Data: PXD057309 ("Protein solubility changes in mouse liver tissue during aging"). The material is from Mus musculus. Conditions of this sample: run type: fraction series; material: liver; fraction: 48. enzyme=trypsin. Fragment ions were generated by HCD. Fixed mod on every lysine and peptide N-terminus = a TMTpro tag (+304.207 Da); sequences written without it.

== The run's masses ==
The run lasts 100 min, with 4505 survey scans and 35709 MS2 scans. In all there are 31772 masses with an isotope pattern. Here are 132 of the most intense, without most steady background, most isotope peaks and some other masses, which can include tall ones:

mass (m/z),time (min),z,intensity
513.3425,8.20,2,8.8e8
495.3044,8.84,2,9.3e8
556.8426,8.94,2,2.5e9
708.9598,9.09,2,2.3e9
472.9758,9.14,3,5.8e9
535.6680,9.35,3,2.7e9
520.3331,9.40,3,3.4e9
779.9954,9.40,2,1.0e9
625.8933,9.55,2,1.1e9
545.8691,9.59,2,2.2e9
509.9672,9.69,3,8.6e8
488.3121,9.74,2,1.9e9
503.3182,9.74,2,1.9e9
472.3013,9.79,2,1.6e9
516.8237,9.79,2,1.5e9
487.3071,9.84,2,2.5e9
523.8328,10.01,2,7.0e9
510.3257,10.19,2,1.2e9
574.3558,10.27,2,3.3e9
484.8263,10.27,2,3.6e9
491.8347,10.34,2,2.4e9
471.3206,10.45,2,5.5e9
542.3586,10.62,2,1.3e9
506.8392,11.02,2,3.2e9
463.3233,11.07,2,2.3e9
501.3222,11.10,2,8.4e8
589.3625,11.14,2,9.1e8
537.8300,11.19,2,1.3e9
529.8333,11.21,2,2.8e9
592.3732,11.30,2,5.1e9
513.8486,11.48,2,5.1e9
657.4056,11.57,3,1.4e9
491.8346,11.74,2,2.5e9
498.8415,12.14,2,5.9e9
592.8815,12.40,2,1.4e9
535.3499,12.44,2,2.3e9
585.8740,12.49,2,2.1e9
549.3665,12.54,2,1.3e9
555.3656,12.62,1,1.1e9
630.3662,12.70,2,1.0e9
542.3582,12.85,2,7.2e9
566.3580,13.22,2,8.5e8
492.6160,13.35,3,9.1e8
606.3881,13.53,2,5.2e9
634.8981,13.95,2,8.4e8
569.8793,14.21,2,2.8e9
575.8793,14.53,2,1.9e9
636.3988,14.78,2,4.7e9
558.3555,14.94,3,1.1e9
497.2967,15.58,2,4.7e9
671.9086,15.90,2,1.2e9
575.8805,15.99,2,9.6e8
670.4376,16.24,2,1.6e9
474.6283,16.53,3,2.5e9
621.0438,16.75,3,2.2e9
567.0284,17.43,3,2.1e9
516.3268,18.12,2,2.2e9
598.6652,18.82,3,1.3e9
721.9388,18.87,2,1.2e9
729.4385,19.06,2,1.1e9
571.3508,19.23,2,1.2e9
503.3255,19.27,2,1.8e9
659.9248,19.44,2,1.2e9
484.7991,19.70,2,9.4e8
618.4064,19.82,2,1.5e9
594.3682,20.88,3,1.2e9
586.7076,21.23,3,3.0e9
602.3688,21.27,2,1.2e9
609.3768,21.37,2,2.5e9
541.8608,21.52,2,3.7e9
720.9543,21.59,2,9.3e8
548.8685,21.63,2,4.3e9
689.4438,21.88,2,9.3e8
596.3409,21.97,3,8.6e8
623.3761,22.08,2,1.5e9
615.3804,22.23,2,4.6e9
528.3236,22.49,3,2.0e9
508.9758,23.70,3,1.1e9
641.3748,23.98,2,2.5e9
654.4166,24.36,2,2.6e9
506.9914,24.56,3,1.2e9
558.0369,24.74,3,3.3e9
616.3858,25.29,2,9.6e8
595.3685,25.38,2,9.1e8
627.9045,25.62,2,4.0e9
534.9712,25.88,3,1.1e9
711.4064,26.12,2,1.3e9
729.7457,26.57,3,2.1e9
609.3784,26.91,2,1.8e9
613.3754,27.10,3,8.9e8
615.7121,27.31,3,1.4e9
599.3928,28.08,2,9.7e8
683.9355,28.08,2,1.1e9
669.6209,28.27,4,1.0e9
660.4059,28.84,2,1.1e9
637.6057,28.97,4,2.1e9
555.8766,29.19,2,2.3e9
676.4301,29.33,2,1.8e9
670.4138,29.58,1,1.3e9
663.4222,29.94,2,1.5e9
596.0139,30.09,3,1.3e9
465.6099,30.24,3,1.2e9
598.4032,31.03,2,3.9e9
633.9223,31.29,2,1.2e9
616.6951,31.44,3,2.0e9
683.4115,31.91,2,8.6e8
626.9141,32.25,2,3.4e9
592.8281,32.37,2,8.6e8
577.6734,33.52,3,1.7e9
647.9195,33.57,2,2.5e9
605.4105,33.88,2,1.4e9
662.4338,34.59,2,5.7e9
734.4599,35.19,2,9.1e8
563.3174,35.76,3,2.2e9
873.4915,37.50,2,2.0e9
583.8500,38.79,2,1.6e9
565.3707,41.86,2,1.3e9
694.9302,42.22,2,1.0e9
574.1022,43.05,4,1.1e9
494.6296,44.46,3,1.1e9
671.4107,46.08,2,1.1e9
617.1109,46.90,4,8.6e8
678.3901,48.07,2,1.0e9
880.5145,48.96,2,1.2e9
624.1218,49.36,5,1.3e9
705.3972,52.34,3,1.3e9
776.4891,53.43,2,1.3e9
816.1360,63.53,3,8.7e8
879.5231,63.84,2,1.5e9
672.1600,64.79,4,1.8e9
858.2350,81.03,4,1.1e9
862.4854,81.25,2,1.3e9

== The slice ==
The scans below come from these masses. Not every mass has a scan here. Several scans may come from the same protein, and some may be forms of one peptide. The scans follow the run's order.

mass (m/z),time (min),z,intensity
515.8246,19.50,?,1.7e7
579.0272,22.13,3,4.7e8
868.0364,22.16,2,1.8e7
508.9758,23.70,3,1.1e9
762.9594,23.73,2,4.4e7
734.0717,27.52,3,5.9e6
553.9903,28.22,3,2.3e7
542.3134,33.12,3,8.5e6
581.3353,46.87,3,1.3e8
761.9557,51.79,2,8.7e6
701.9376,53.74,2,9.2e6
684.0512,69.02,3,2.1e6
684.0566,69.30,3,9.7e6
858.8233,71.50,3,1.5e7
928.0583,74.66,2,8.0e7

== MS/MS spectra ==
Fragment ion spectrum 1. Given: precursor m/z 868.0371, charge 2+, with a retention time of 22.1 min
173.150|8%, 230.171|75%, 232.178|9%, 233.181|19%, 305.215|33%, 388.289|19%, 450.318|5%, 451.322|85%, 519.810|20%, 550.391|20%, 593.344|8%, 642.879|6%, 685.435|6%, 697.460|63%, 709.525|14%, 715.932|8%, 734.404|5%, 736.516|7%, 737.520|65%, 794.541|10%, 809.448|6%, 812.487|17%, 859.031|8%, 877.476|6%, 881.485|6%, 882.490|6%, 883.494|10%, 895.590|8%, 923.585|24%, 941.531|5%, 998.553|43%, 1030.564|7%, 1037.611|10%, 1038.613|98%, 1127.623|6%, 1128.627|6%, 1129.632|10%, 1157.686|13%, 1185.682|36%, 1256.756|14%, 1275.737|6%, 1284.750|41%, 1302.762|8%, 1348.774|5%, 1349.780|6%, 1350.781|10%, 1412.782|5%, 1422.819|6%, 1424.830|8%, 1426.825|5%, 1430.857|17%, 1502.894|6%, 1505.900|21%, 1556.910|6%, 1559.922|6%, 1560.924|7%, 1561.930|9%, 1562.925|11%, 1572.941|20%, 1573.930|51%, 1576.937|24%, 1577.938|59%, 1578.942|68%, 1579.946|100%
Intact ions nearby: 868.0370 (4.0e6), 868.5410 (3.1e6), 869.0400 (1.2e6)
Peptide: KGEDFVK (prob. 99%)
From: Malate dehydrogenase, mitochondrial (Mdh2, P08249)
Fragment matches:
mz,ion
451.32,y1
550.39,y2
697.46,y3
812.49,y4
941.53,y5
998.55,y6
737.52,b1
794.54,b2
923.59,b3
1038.61,b4
519.81,b4(2+)
1185.68,b5
593.34,b5(2+)
1284.75,b6
642.88,b6(2+)
709.53,a1
895.59,a3
1157.69,a5
1256.76,a6
859.03,prec-H2O(2+)
305.22,whole tag

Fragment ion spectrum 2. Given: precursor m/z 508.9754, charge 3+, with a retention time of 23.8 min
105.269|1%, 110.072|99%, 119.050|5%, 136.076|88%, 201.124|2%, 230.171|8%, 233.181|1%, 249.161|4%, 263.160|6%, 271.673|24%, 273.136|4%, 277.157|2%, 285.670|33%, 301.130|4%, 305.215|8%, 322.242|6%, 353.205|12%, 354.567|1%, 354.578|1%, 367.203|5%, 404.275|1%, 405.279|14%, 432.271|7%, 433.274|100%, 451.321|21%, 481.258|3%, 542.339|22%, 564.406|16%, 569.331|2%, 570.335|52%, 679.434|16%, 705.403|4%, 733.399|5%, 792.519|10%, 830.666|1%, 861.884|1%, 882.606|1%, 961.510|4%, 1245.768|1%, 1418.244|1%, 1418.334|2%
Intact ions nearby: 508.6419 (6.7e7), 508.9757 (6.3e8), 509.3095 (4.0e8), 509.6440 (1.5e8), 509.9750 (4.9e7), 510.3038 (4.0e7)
Peptide: QHYIDLK (prob. 99%)
From: Nucleoside diphosphate kinase B (Nme2, Q01768)
Fragment matches:
mz,ion
451.32,y1
564.41,y2
679.43,y3
792.52,y4
433.27,b1
570.34,b2
285.67,b2(2+)
733.40,b3
367.20,b3(2+)
961.51,b5
481.26,b5(2+)
277.16,b2-NH3(2+)
405.28,a1
542.34,a2
705.40,a3
273.14,internal HY-CO
301.13,internal HY
110.07,H immonium
136.08,Y immonium
305.22,whole tag

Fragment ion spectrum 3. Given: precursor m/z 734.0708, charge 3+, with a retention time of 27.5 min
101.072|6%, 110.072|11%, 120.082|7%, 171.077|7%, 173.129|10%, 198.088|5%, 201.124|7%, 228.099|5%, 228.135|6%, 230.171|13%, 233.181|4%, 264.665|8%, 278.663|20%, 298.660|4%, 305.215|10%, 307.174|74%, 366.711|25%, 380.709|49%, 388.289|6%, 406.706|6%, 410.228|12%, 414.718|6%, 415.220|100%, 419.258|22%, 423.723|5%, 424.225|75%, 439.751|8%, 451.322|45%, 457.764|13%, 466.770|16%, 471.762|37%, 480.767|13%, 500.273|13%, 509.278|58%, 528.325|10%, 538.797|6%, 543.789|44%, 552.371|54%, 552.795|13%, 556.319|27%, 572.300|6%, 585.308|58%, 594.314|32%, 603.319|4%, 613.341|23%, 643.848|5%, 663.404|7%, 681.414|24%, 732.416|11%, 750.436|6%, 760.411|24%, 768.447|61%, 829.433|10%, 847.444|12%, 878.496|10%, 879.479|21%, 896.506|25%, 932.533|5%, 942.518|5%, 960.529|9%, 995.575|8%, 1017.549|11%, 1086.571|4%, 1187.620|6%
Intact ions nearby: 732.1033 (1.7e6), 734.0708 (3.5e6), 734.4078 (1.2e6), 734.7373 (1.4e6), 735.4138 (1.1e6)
Peptide: NHGFSLGSTVQSETK (prob. 99%)
From: Guanylate-binding protein 3 (Gbp3, Q61107)
Fragment matches:
mz,ion
451.32,y1
552.37,y2
681.41,y3
768.45,y4
896.51,y5
995.58,y6
419.26,b1
556.32,b2
278.66,b2(2+)
613.34,b3
307.17,b3(2+)
760.41,b4
380.71,b4(2+)
847.44,b5
424.23,b5(2+)
960.53,b6
480.77,b6(2+)
1017.55,b7
509.28,b7(2+)
552.80,b8(2+)
603.32,b9(2+)
663.40,y3-H2O
750.44,y4-H2O
878.50,y5-H2O
879.48,y5-NH3
439.75,y5-H2O(2+)
298.66,b3-NH3(2+)
829.43,b5-H2O
415.22,b5-H2O(2+)
942.52,b6-H2O
471.76,b6-H2O(2+)
500.27,b7-H2O(2+)
1086.57,b8-H2O
543.79,b8-H2O(2+)
1187.62,b9-H2O
594.31,b9-H2O(2+)
643.85,b10-H2O(2+)
528.33,a2
732.42,a4
932.53,a6
173.13,internal SL-CO
201.12,internal SL
228.14,internal VQ
101.07,Q immonium
110.07,H immonium
120.08,F immonium
305.22,whole tag

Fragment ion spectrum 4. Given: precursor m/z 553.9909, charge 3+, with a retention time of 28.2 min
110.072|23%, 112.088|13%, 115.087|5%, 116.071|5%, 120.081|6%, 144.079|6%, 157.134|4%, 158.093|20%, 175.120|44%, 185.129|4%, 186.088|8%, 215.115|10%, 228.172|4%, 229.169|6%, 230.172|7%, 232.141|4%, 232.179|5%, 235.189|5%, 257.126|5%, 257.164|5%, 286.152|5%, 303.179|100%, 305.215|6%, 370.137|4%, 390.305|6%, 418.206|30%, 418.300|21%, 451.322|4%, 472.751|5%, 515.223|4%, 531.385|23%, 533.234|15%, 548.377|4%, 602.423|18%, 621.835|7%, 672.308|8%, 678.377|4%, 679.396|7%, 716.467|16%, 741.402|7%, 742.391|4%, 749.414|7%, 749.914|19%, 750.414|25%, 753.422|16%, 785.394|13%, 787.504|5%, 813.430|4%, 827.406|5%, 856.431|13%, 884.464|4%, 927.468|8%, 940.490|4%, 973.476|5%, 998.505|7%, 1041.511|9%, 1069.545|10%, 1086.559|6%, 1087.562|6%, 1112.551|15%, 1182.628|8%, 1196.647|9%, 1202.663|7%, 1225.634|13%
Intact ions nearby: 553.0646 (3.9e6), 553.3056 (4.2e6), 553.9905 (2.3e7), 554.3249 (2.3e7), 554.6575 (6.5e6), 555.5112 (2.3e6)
Peptide: LLANAALRDDAGR (prob. 99%)
From: Tankyrase 1 binding protein 1 (Tnks1bp1, A0A571BEG9)
Fragment matches:
mz,ion
175.12,y1
232.14,y2
303.18,y3
418.21,y4
533.23,y5
472.75,y9(2+)
621.84,y12(2+)
418.30,b1
531.39,b2
602.42,b3
716.47,b4
787.50,b5
679.40,b10(2+)
158.09,y1-NH3
215.12,y2-NH3
286.15,y3-NH3
515.22,y5-H2O
672.31,y6-NH3
785.39,y7-NH3
856.43,y8-NH3
927.47,y9-NH3
1041.51,y10-NH3
1112.55,y11-NH3
1225.63,y12-NH3
390.31,a1
157.13,internal LA-CO
185.13,internal LA
186.09,internal AN
257.13,internal ANA
112.09,R-NH3 immonium
305.22,whole tag

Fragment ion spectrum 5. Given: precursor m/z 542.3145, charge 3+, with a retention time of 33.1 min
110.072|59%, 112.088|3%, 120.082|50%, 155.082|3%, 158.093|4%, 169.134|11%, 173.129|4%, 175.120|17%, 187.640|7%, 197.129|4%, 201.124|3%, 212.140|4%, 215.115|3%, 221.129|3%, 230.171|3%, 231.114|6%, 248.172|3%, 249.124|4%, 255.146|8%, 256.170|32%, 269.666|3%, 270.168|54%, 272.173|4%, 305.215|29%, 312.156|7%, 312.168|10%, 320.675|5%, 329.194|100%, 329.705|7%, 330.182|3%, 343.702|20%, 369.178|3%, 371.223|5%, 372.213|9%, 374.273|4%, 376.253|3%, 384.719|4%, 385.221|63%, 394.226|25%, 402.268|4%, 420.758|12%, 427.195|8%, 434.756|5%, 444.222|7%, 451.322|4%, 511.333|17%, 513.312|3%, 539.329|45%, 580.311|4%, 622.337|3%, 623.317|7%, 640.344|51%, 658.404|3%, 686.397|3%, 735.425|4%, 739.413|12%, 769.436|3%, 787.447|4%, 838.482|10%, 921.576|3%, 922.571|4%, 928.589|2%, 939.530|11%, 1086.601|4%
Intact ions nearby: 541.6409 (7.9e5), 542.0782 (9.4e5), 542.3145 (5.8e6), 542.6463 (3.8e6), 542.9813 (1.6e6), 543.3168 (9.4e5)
Peptide: PHFTVVPVDGPR (prob. 99%)
From: Solute carrier family 12 member 4 (Slc12a4, Q9JIS8)
Fragment matches:
mz,ion
175.12,y1
272.17,y2
329.19,y3
444.22,y4
640.34,y6
320.68,y6(2+)
739.41,y7
838.48,y8
939.53,y9
1086.60,y10
402.27,b1
539.33,b2
270.17,b2(2+)
686.40,b3
343.70,b3(2+)
787.45,b4
394.23,b4(2+)
158.09,y1-NH3
255.15,y2-NH3
312.17,y3-NH3
427.20,y4-NH3
622.34,y6-H2O
623.32,y6-NH3
769.44,b4-H2O
385.22,b4-H2O(2+)
434.76,b5-H2O(2+)
374.27,a1
511.33,a2
658.40,a3
155.08,internal GP
169.13,internal VP-CO
173.13,internal TV-CO
197.13,internal VP
201.12,internal TV
221.13,internal FT-CO
231.11,internal FT-H2O
249.12,internal FT
312.16,internal PVD
369.18,internal PVDG
110.07,H immonium
112.09,R-NH3 immonium
120.08,F immonium
305.22,whole tag

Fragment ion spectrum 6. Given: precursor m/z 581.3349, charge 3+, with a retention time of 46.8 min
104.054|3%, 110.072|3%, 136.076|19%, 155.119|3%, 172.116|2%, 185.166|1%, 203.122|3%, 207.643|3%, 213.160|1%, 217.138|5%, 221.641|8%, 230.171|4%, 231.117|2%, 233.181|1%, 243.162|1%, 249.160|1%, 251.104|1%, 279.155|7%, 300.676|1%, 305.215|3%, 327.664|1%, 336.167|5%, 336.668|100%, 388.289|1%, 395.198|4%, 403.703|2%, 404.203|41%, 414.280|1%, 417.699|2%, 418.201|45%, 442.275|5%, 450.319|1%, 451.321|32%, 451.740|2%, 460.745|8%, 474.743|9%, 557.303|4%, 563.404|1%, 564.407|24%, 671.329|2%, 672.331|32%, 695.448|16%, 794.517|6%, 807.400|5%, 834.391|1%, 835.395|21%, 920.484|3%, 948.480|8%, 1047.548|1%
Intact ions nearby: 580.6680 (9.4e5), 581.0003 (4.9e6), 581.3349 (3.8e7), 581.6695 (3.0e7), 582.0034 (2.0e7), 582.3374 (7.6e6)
Peptide: HDDYLVMLK (prob. 99%)
From: RNA transcription, translation and transport factor protein (RTRAF, Q9CQE8)
Fragment matches:
mz,ion
451.32,y1
564.41,y2
695.45,y3
794.52,y4
442.28,b1
221.64,b1(2+)
557.30,b2
279.16,b2(2+)
672.33,b3
336.67,b3(2+)
835.40,b4
418.20,b4(2+)
948.48,b5
474.74,b5(2+)
1047.55,b6
327.66,b3-H2O(2+)
414.28,a1
807.40,a4
920.48,a5
185.17,internal LV-CO
203.12,internal VM-CO
213.16,internal LV
231.12,internal VM
104.05,M immonium
110.07,H immonium
136.08,Y immonium
305.22,whole tag

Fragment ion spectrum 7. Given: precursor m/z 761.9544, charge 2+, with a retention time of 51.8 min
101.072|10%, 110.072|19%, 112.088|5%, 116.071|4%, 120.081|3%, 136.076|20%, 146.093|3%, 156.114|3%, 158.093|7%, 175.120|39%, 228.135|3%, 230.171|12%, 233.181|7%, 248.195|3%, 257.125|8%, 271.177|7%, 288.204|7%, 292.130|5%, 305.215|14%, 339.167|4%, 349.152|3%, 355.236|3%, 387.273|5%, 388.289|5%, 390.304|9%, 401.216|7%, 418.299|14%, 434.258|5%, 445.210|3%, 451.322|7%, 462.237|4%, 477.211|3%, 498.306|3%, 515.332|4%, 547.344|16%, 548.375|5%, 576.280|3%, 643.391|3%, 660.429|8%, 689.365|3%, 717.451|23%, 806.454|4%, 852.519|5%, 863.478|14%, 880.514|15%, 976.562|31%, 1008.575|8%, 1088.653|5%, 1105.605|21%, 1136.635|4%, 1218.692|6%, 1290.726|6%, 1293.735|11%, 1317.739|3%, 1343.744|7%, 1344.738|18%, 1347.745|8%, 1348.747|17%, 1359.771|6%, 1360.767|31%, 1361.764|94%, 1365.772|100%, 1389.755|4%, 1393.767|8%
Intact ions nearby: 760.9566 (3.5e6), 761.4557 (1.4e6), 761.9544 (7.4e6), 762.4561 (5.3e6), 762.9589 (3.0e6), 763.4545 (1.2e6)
Peptide: IELGYQQVLR (prob. 99%)
From: Guanylate-binding protein 3 (Gbp3, Q61107)
Fragment matches:
mz,ion
175.12,y1
288.20,y2
387.27,y3
515.33,y4
643.39,y5
806.45,y6
863.48,y7
976.56,y8
1105.61,y9
418.30,b1
547.34,b2
660.43,b3
717.45,b4
880.51,b5
1008.58,b6
1136.64,b7
158.09,y1-NH3
271.18,y2-NH3
498.31,y4-NH3
390.30,a1
852.52,a5
349.15,internal GYQ
462.24,internal LGYQ
477.21,internal GYQQ
101.07,Q immonium
112.09,R-NH3 immonium
136.08,Y immonium
305.22,whole tag

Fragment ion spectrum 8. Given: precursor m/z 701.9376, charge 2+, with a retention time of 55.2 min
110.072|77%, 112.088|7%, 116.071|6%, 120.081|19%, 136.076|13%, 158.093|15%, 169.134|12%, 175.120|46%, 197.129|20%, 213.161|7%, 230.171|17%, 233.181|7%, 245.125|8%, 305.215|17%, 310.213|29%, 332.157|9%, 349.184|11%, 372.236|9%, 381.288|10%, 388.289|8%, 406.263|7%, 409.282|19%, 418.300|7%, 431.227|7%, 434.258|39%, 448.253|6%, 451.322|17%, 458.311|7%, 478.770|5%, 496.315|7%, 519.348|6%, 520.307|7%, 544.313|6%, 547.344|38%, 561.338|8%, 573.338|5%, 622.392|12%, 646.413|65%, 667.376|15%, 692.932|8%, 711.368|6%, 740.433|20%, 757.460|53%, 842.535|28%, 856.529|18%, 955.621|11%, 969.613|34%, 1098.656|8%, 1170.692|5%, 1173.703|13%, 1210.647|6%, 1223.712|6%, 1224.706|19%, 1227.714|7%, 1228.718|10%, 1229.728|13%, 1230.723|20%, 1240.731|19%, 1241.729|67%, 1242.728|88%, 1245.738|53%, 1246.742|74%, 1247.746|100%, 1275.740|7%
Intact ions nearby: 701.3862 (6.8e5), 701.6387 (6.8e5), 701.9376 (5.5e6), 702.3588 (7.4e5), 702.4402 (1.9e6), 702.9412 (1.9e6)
Peptide: EIVPVLVSSR (prob. 99%)
From: Acetyl-CoA acetyltransferase, cytosolic (Acat2, Q8CAY6)
Fragment matches:
mz,ion
175.12,y1
349.18,y3
448.25,y4
561.34,y5
757.46,y7
856.53,y8
969.61,y9
434.26,b1
547.34,b2
646.41,b3
842.54,b5
955.62,b6
158.09,y1-NH3
245.13,y2-NH3
332.16,y3-NH3
431.23,y4-NH3
544.31,y5-NH3
740.43,y7-NH3
406.26,a1
519.35,a2
692.93,prec-H2O(2+)
310.21,internal IVP
409.28,internal IVPV
496.32,internal PVLVS
112.09,R-NH3 immonium
305.22,whole tag

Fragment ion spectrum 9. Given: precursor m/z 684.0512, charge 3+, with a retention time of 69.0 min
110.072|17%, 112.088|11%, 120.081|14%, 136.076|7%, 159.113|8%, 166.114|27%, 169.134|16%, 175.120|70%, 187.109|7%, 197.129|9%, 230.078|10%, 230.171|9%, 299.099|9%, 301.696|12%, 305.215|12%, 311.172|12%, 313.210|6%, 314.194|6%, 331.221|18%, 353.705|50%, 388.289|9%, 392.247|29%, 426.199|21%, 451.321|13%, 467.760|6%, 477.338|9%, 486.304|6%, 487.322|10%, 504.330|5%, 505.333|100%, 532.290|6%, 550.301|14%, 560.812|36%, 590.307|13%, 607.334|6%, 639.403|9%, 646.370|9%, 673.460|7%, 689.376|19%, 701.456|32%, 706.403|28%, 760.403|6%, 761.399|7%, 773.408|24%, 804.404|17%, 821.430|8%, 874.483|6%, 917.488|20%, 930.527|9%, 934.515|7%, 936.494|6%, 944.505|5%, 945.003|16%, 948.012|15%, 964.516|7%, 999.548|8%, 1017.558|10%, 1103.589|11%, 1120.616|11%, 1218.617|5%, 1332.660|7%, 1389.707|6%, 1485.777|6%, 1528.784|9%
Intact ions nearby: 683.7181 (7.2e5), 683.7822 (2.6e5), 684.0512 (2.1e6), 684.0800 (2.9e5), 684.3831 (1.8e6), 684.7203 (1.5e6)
Peptide: SLPVNDSVLDVFERR (prob. 99%)
From: Complement component C8 gamma chain (C8g, Q8VCG4)
Fragment matches:
mz,ion
175.12,y1
331.22,y2
166.11,y2(2+)
607.33,y4
706.40,y5
353.71,y5(2+)
821.43,y6
934.52,y7
467.76,y7(2+)
1120.62,y9
560.81,y9(2+)
773.41,y13(2+)
392.25,b1
505.33,b2
701.46,b4
930.53,b6
1017.56,b7
313.21,y2-H2O
314.19,y2-NH3
590.31,y4-NH3
689.38,y5-NH3
804.40,y6-NH3
917.49,y7-NH3
1103.59,y9-NH3
1218.62,y10-NH3
1332.66,y11-NH3
1528.78,y13-NH3
487.32,b2-H2O
999.55,b7-H2O
477.34,a2
673.46,a4
159.11,internal SV-CO
169.13,internal PV-CO
187.11,internal SV
197.13,internal PV
230.08,internal ND
311.17,internal PVN
426.20,internal PVND
532.29,internal VFER
112.09,R-NH3 immonium
120.08,F immonium
305.22,whole tag

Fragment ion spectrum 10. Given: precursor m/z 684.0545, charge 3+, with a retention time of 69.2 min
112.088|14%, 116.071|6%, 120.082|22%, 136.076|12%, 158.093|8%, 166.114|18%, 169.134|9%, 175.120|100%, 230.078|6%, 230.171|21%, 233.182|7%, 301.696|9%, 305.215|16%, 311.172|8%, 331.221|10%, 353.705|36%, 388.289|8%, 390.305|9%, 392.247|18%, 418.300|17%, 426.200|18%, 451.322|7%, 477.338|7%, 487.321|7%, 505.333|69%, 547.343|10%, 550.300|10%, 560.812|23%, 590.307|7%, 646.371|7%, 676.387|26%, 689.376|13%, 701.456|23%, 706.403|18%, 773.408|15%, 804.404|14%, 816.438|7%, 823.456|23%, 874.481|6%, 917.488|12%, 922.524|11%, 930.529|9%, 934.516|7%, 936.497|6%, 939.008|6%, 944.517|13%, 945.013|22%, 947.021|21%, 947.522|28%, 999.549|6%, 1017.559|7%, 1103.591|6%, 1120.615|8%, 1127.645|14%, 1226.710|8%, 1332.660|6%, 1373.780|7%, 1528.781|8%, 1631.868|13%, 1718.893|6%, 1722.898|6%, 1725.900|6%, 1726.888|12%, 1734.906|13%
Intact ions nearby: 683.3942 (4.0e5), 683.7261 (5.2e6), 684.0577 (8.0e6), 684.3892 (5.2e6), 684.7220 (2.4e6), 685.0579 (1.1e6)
The same precursor as scan 9 and at about the same time. Recurring here: that scan's y2, y2(2+), y5, y5(2+), y7, y9, y9(2+) and y13(2+).
Peptide: SLPVNDSVLDVFERR (prob. 90%)
From: Complement component C8 gamma chain (C8g, Q8VCG4)
Fragment matches:
mz,ion
175.12,y1
331.22,y2
166.11,y2(2+)
706.40,y5
353.71,y5(2+)
934.52,y7
1120.62,y9
560.81,y9(2+)
773.41,y13(2+)
392.25,b1
505.33,b2
701.46,b4
930.53,b6
1017.56,b7
158.09,y1-NH3
590.31,y4-NH3
689.38,y5-NH3
804.40,y6-NH3
917.49,y7-NH3
1103.59,y9-NH3
1332.66,y11-NH3
1528.78,y13-NH3
487.32,b2-H2O
999.55,b7-H2O
477.34,a2
230.08,internal ND
311.17,internal PVN
426.20,internal PVND
112.09,R-NH3 immonium
120.08,F immonium
305.22,whole tag
Further peaks fit a co-eluting peptide: IEEFVYEKLDR/3 at m/z 683.73, with b2 547.34, b3 676.39, b4 823.46, b5 922.52, y6 1127.65, y7 1226.71, y8 1373.78, y10 1631.87

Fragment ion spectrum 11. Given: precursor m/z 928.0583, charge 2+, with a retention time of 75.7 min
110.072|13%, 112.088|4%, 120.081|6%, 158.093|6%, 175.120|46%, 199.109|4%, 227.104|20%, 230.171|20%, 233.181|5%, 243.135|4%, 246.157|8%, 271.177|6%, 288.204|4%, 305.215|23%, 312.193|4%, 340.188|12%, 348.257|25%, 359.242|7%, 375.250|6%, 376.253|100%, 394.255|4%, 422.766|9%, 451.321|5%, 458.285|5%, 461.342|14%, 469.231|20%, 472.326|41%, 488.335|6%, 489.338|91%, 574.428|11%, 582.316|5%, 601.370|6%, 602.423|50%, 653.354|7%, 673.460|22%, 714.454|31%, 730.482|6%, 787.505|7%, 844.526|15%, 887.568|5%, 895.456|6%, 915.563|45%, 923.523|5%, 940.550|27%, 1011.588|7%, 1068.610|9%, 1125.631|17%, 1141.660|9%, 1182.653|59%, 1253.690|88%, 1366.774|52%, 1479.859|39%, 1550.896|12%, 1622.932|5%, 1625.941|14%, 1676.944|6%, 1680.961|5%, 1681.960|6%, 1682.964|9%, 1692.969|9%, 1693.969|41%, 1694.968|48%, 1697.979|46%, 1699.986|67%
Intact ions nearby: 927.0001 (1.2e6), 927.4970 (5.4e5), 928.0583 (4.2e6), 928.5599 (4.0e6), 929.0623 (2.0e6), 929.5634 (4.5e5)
Peptide: ALIAGGGAPEIELALR (prob. 99%)
From: T-complex protein 1 subunit delta (Cct4, P80315)
Fragment matches:
mz,ion
175.12,y1
288.20,y2
359.24,y3
472.33,y4
601.37,y5
714.45,y6
940.55,y8
1011.59,y9
1068.61,y10
1125.63,y11
1182.65,y12
1253.69,y13
1366.77,y14
1479.86,y15
376.25,b1
489.34,b2
602.42,b3
673.46,b4
730.48,b5
787.51,b6
844.53,b7
915.56,b8
1141.66,b10
158.09,y1-NH3
271.18,y2-NH3
923.52,y8-NH3
348.26,a1
461.34,a2
574.43,a3
887.57,a8
199.11,internal PE-CO
227.10,internal PE
243.14,internal EI
340.19,internal PEI
469.23,internal PEIE
582.32,internal PEIEL
653.35,internal PEIELA
112.09,R-NH3 immonium
305.22,whole tag

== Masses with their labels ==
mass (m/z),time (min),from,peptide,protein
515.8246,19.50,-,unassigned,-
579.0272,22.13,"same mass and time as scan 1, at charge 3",KGEDFVK,Mdh2
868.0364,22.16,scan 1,KGEDFVK,Mdh2
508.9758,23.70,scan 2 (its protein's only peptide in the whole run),QHYIDLK,Nme2 (rests on one peptide)
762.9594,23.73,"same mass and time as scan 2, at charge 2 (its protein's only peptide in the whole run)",QHYIDLK,Nme2 (rests on one peptide)
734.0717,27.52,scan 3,NHGFSLGSTVQSETK,Gbp3
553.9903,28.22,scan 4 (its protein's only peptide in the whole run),LLANAALRDDAGR,Tnks1bp1 (rests on one peptide)
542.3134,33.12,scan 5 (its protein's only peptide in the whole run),PHFTVVPVDGPR,Slc12a4 (rests on one peptide)
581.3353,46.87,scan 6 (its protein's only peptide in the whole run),HDDYLVMLK,RTRAF (rests on one peptide)
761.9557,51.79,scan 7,IELGYQQVLR,Gbp3
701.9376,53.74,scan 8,EIVPVLVSSR,Acat2
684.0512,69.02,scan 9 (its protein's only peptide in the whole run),SLPVNDSVLDVFERR,C8g (rests on one peptide)
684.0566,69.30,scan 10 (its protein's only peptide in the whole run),SLPVNDSVLDVFERR,C8g (rests on one peptide)
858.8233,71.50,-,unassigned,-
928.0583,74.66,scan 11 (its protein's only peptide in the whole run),ALIAGGGAPEIELALR,Cct4 (rests on one peptide)

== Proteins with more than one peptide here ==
- Scans 3 and 7: 2 peptides of Guanylate-binding protein 3 (Gbp3, Q61107). These scans cover residues 56-70 and 436-445 of its 620 residues.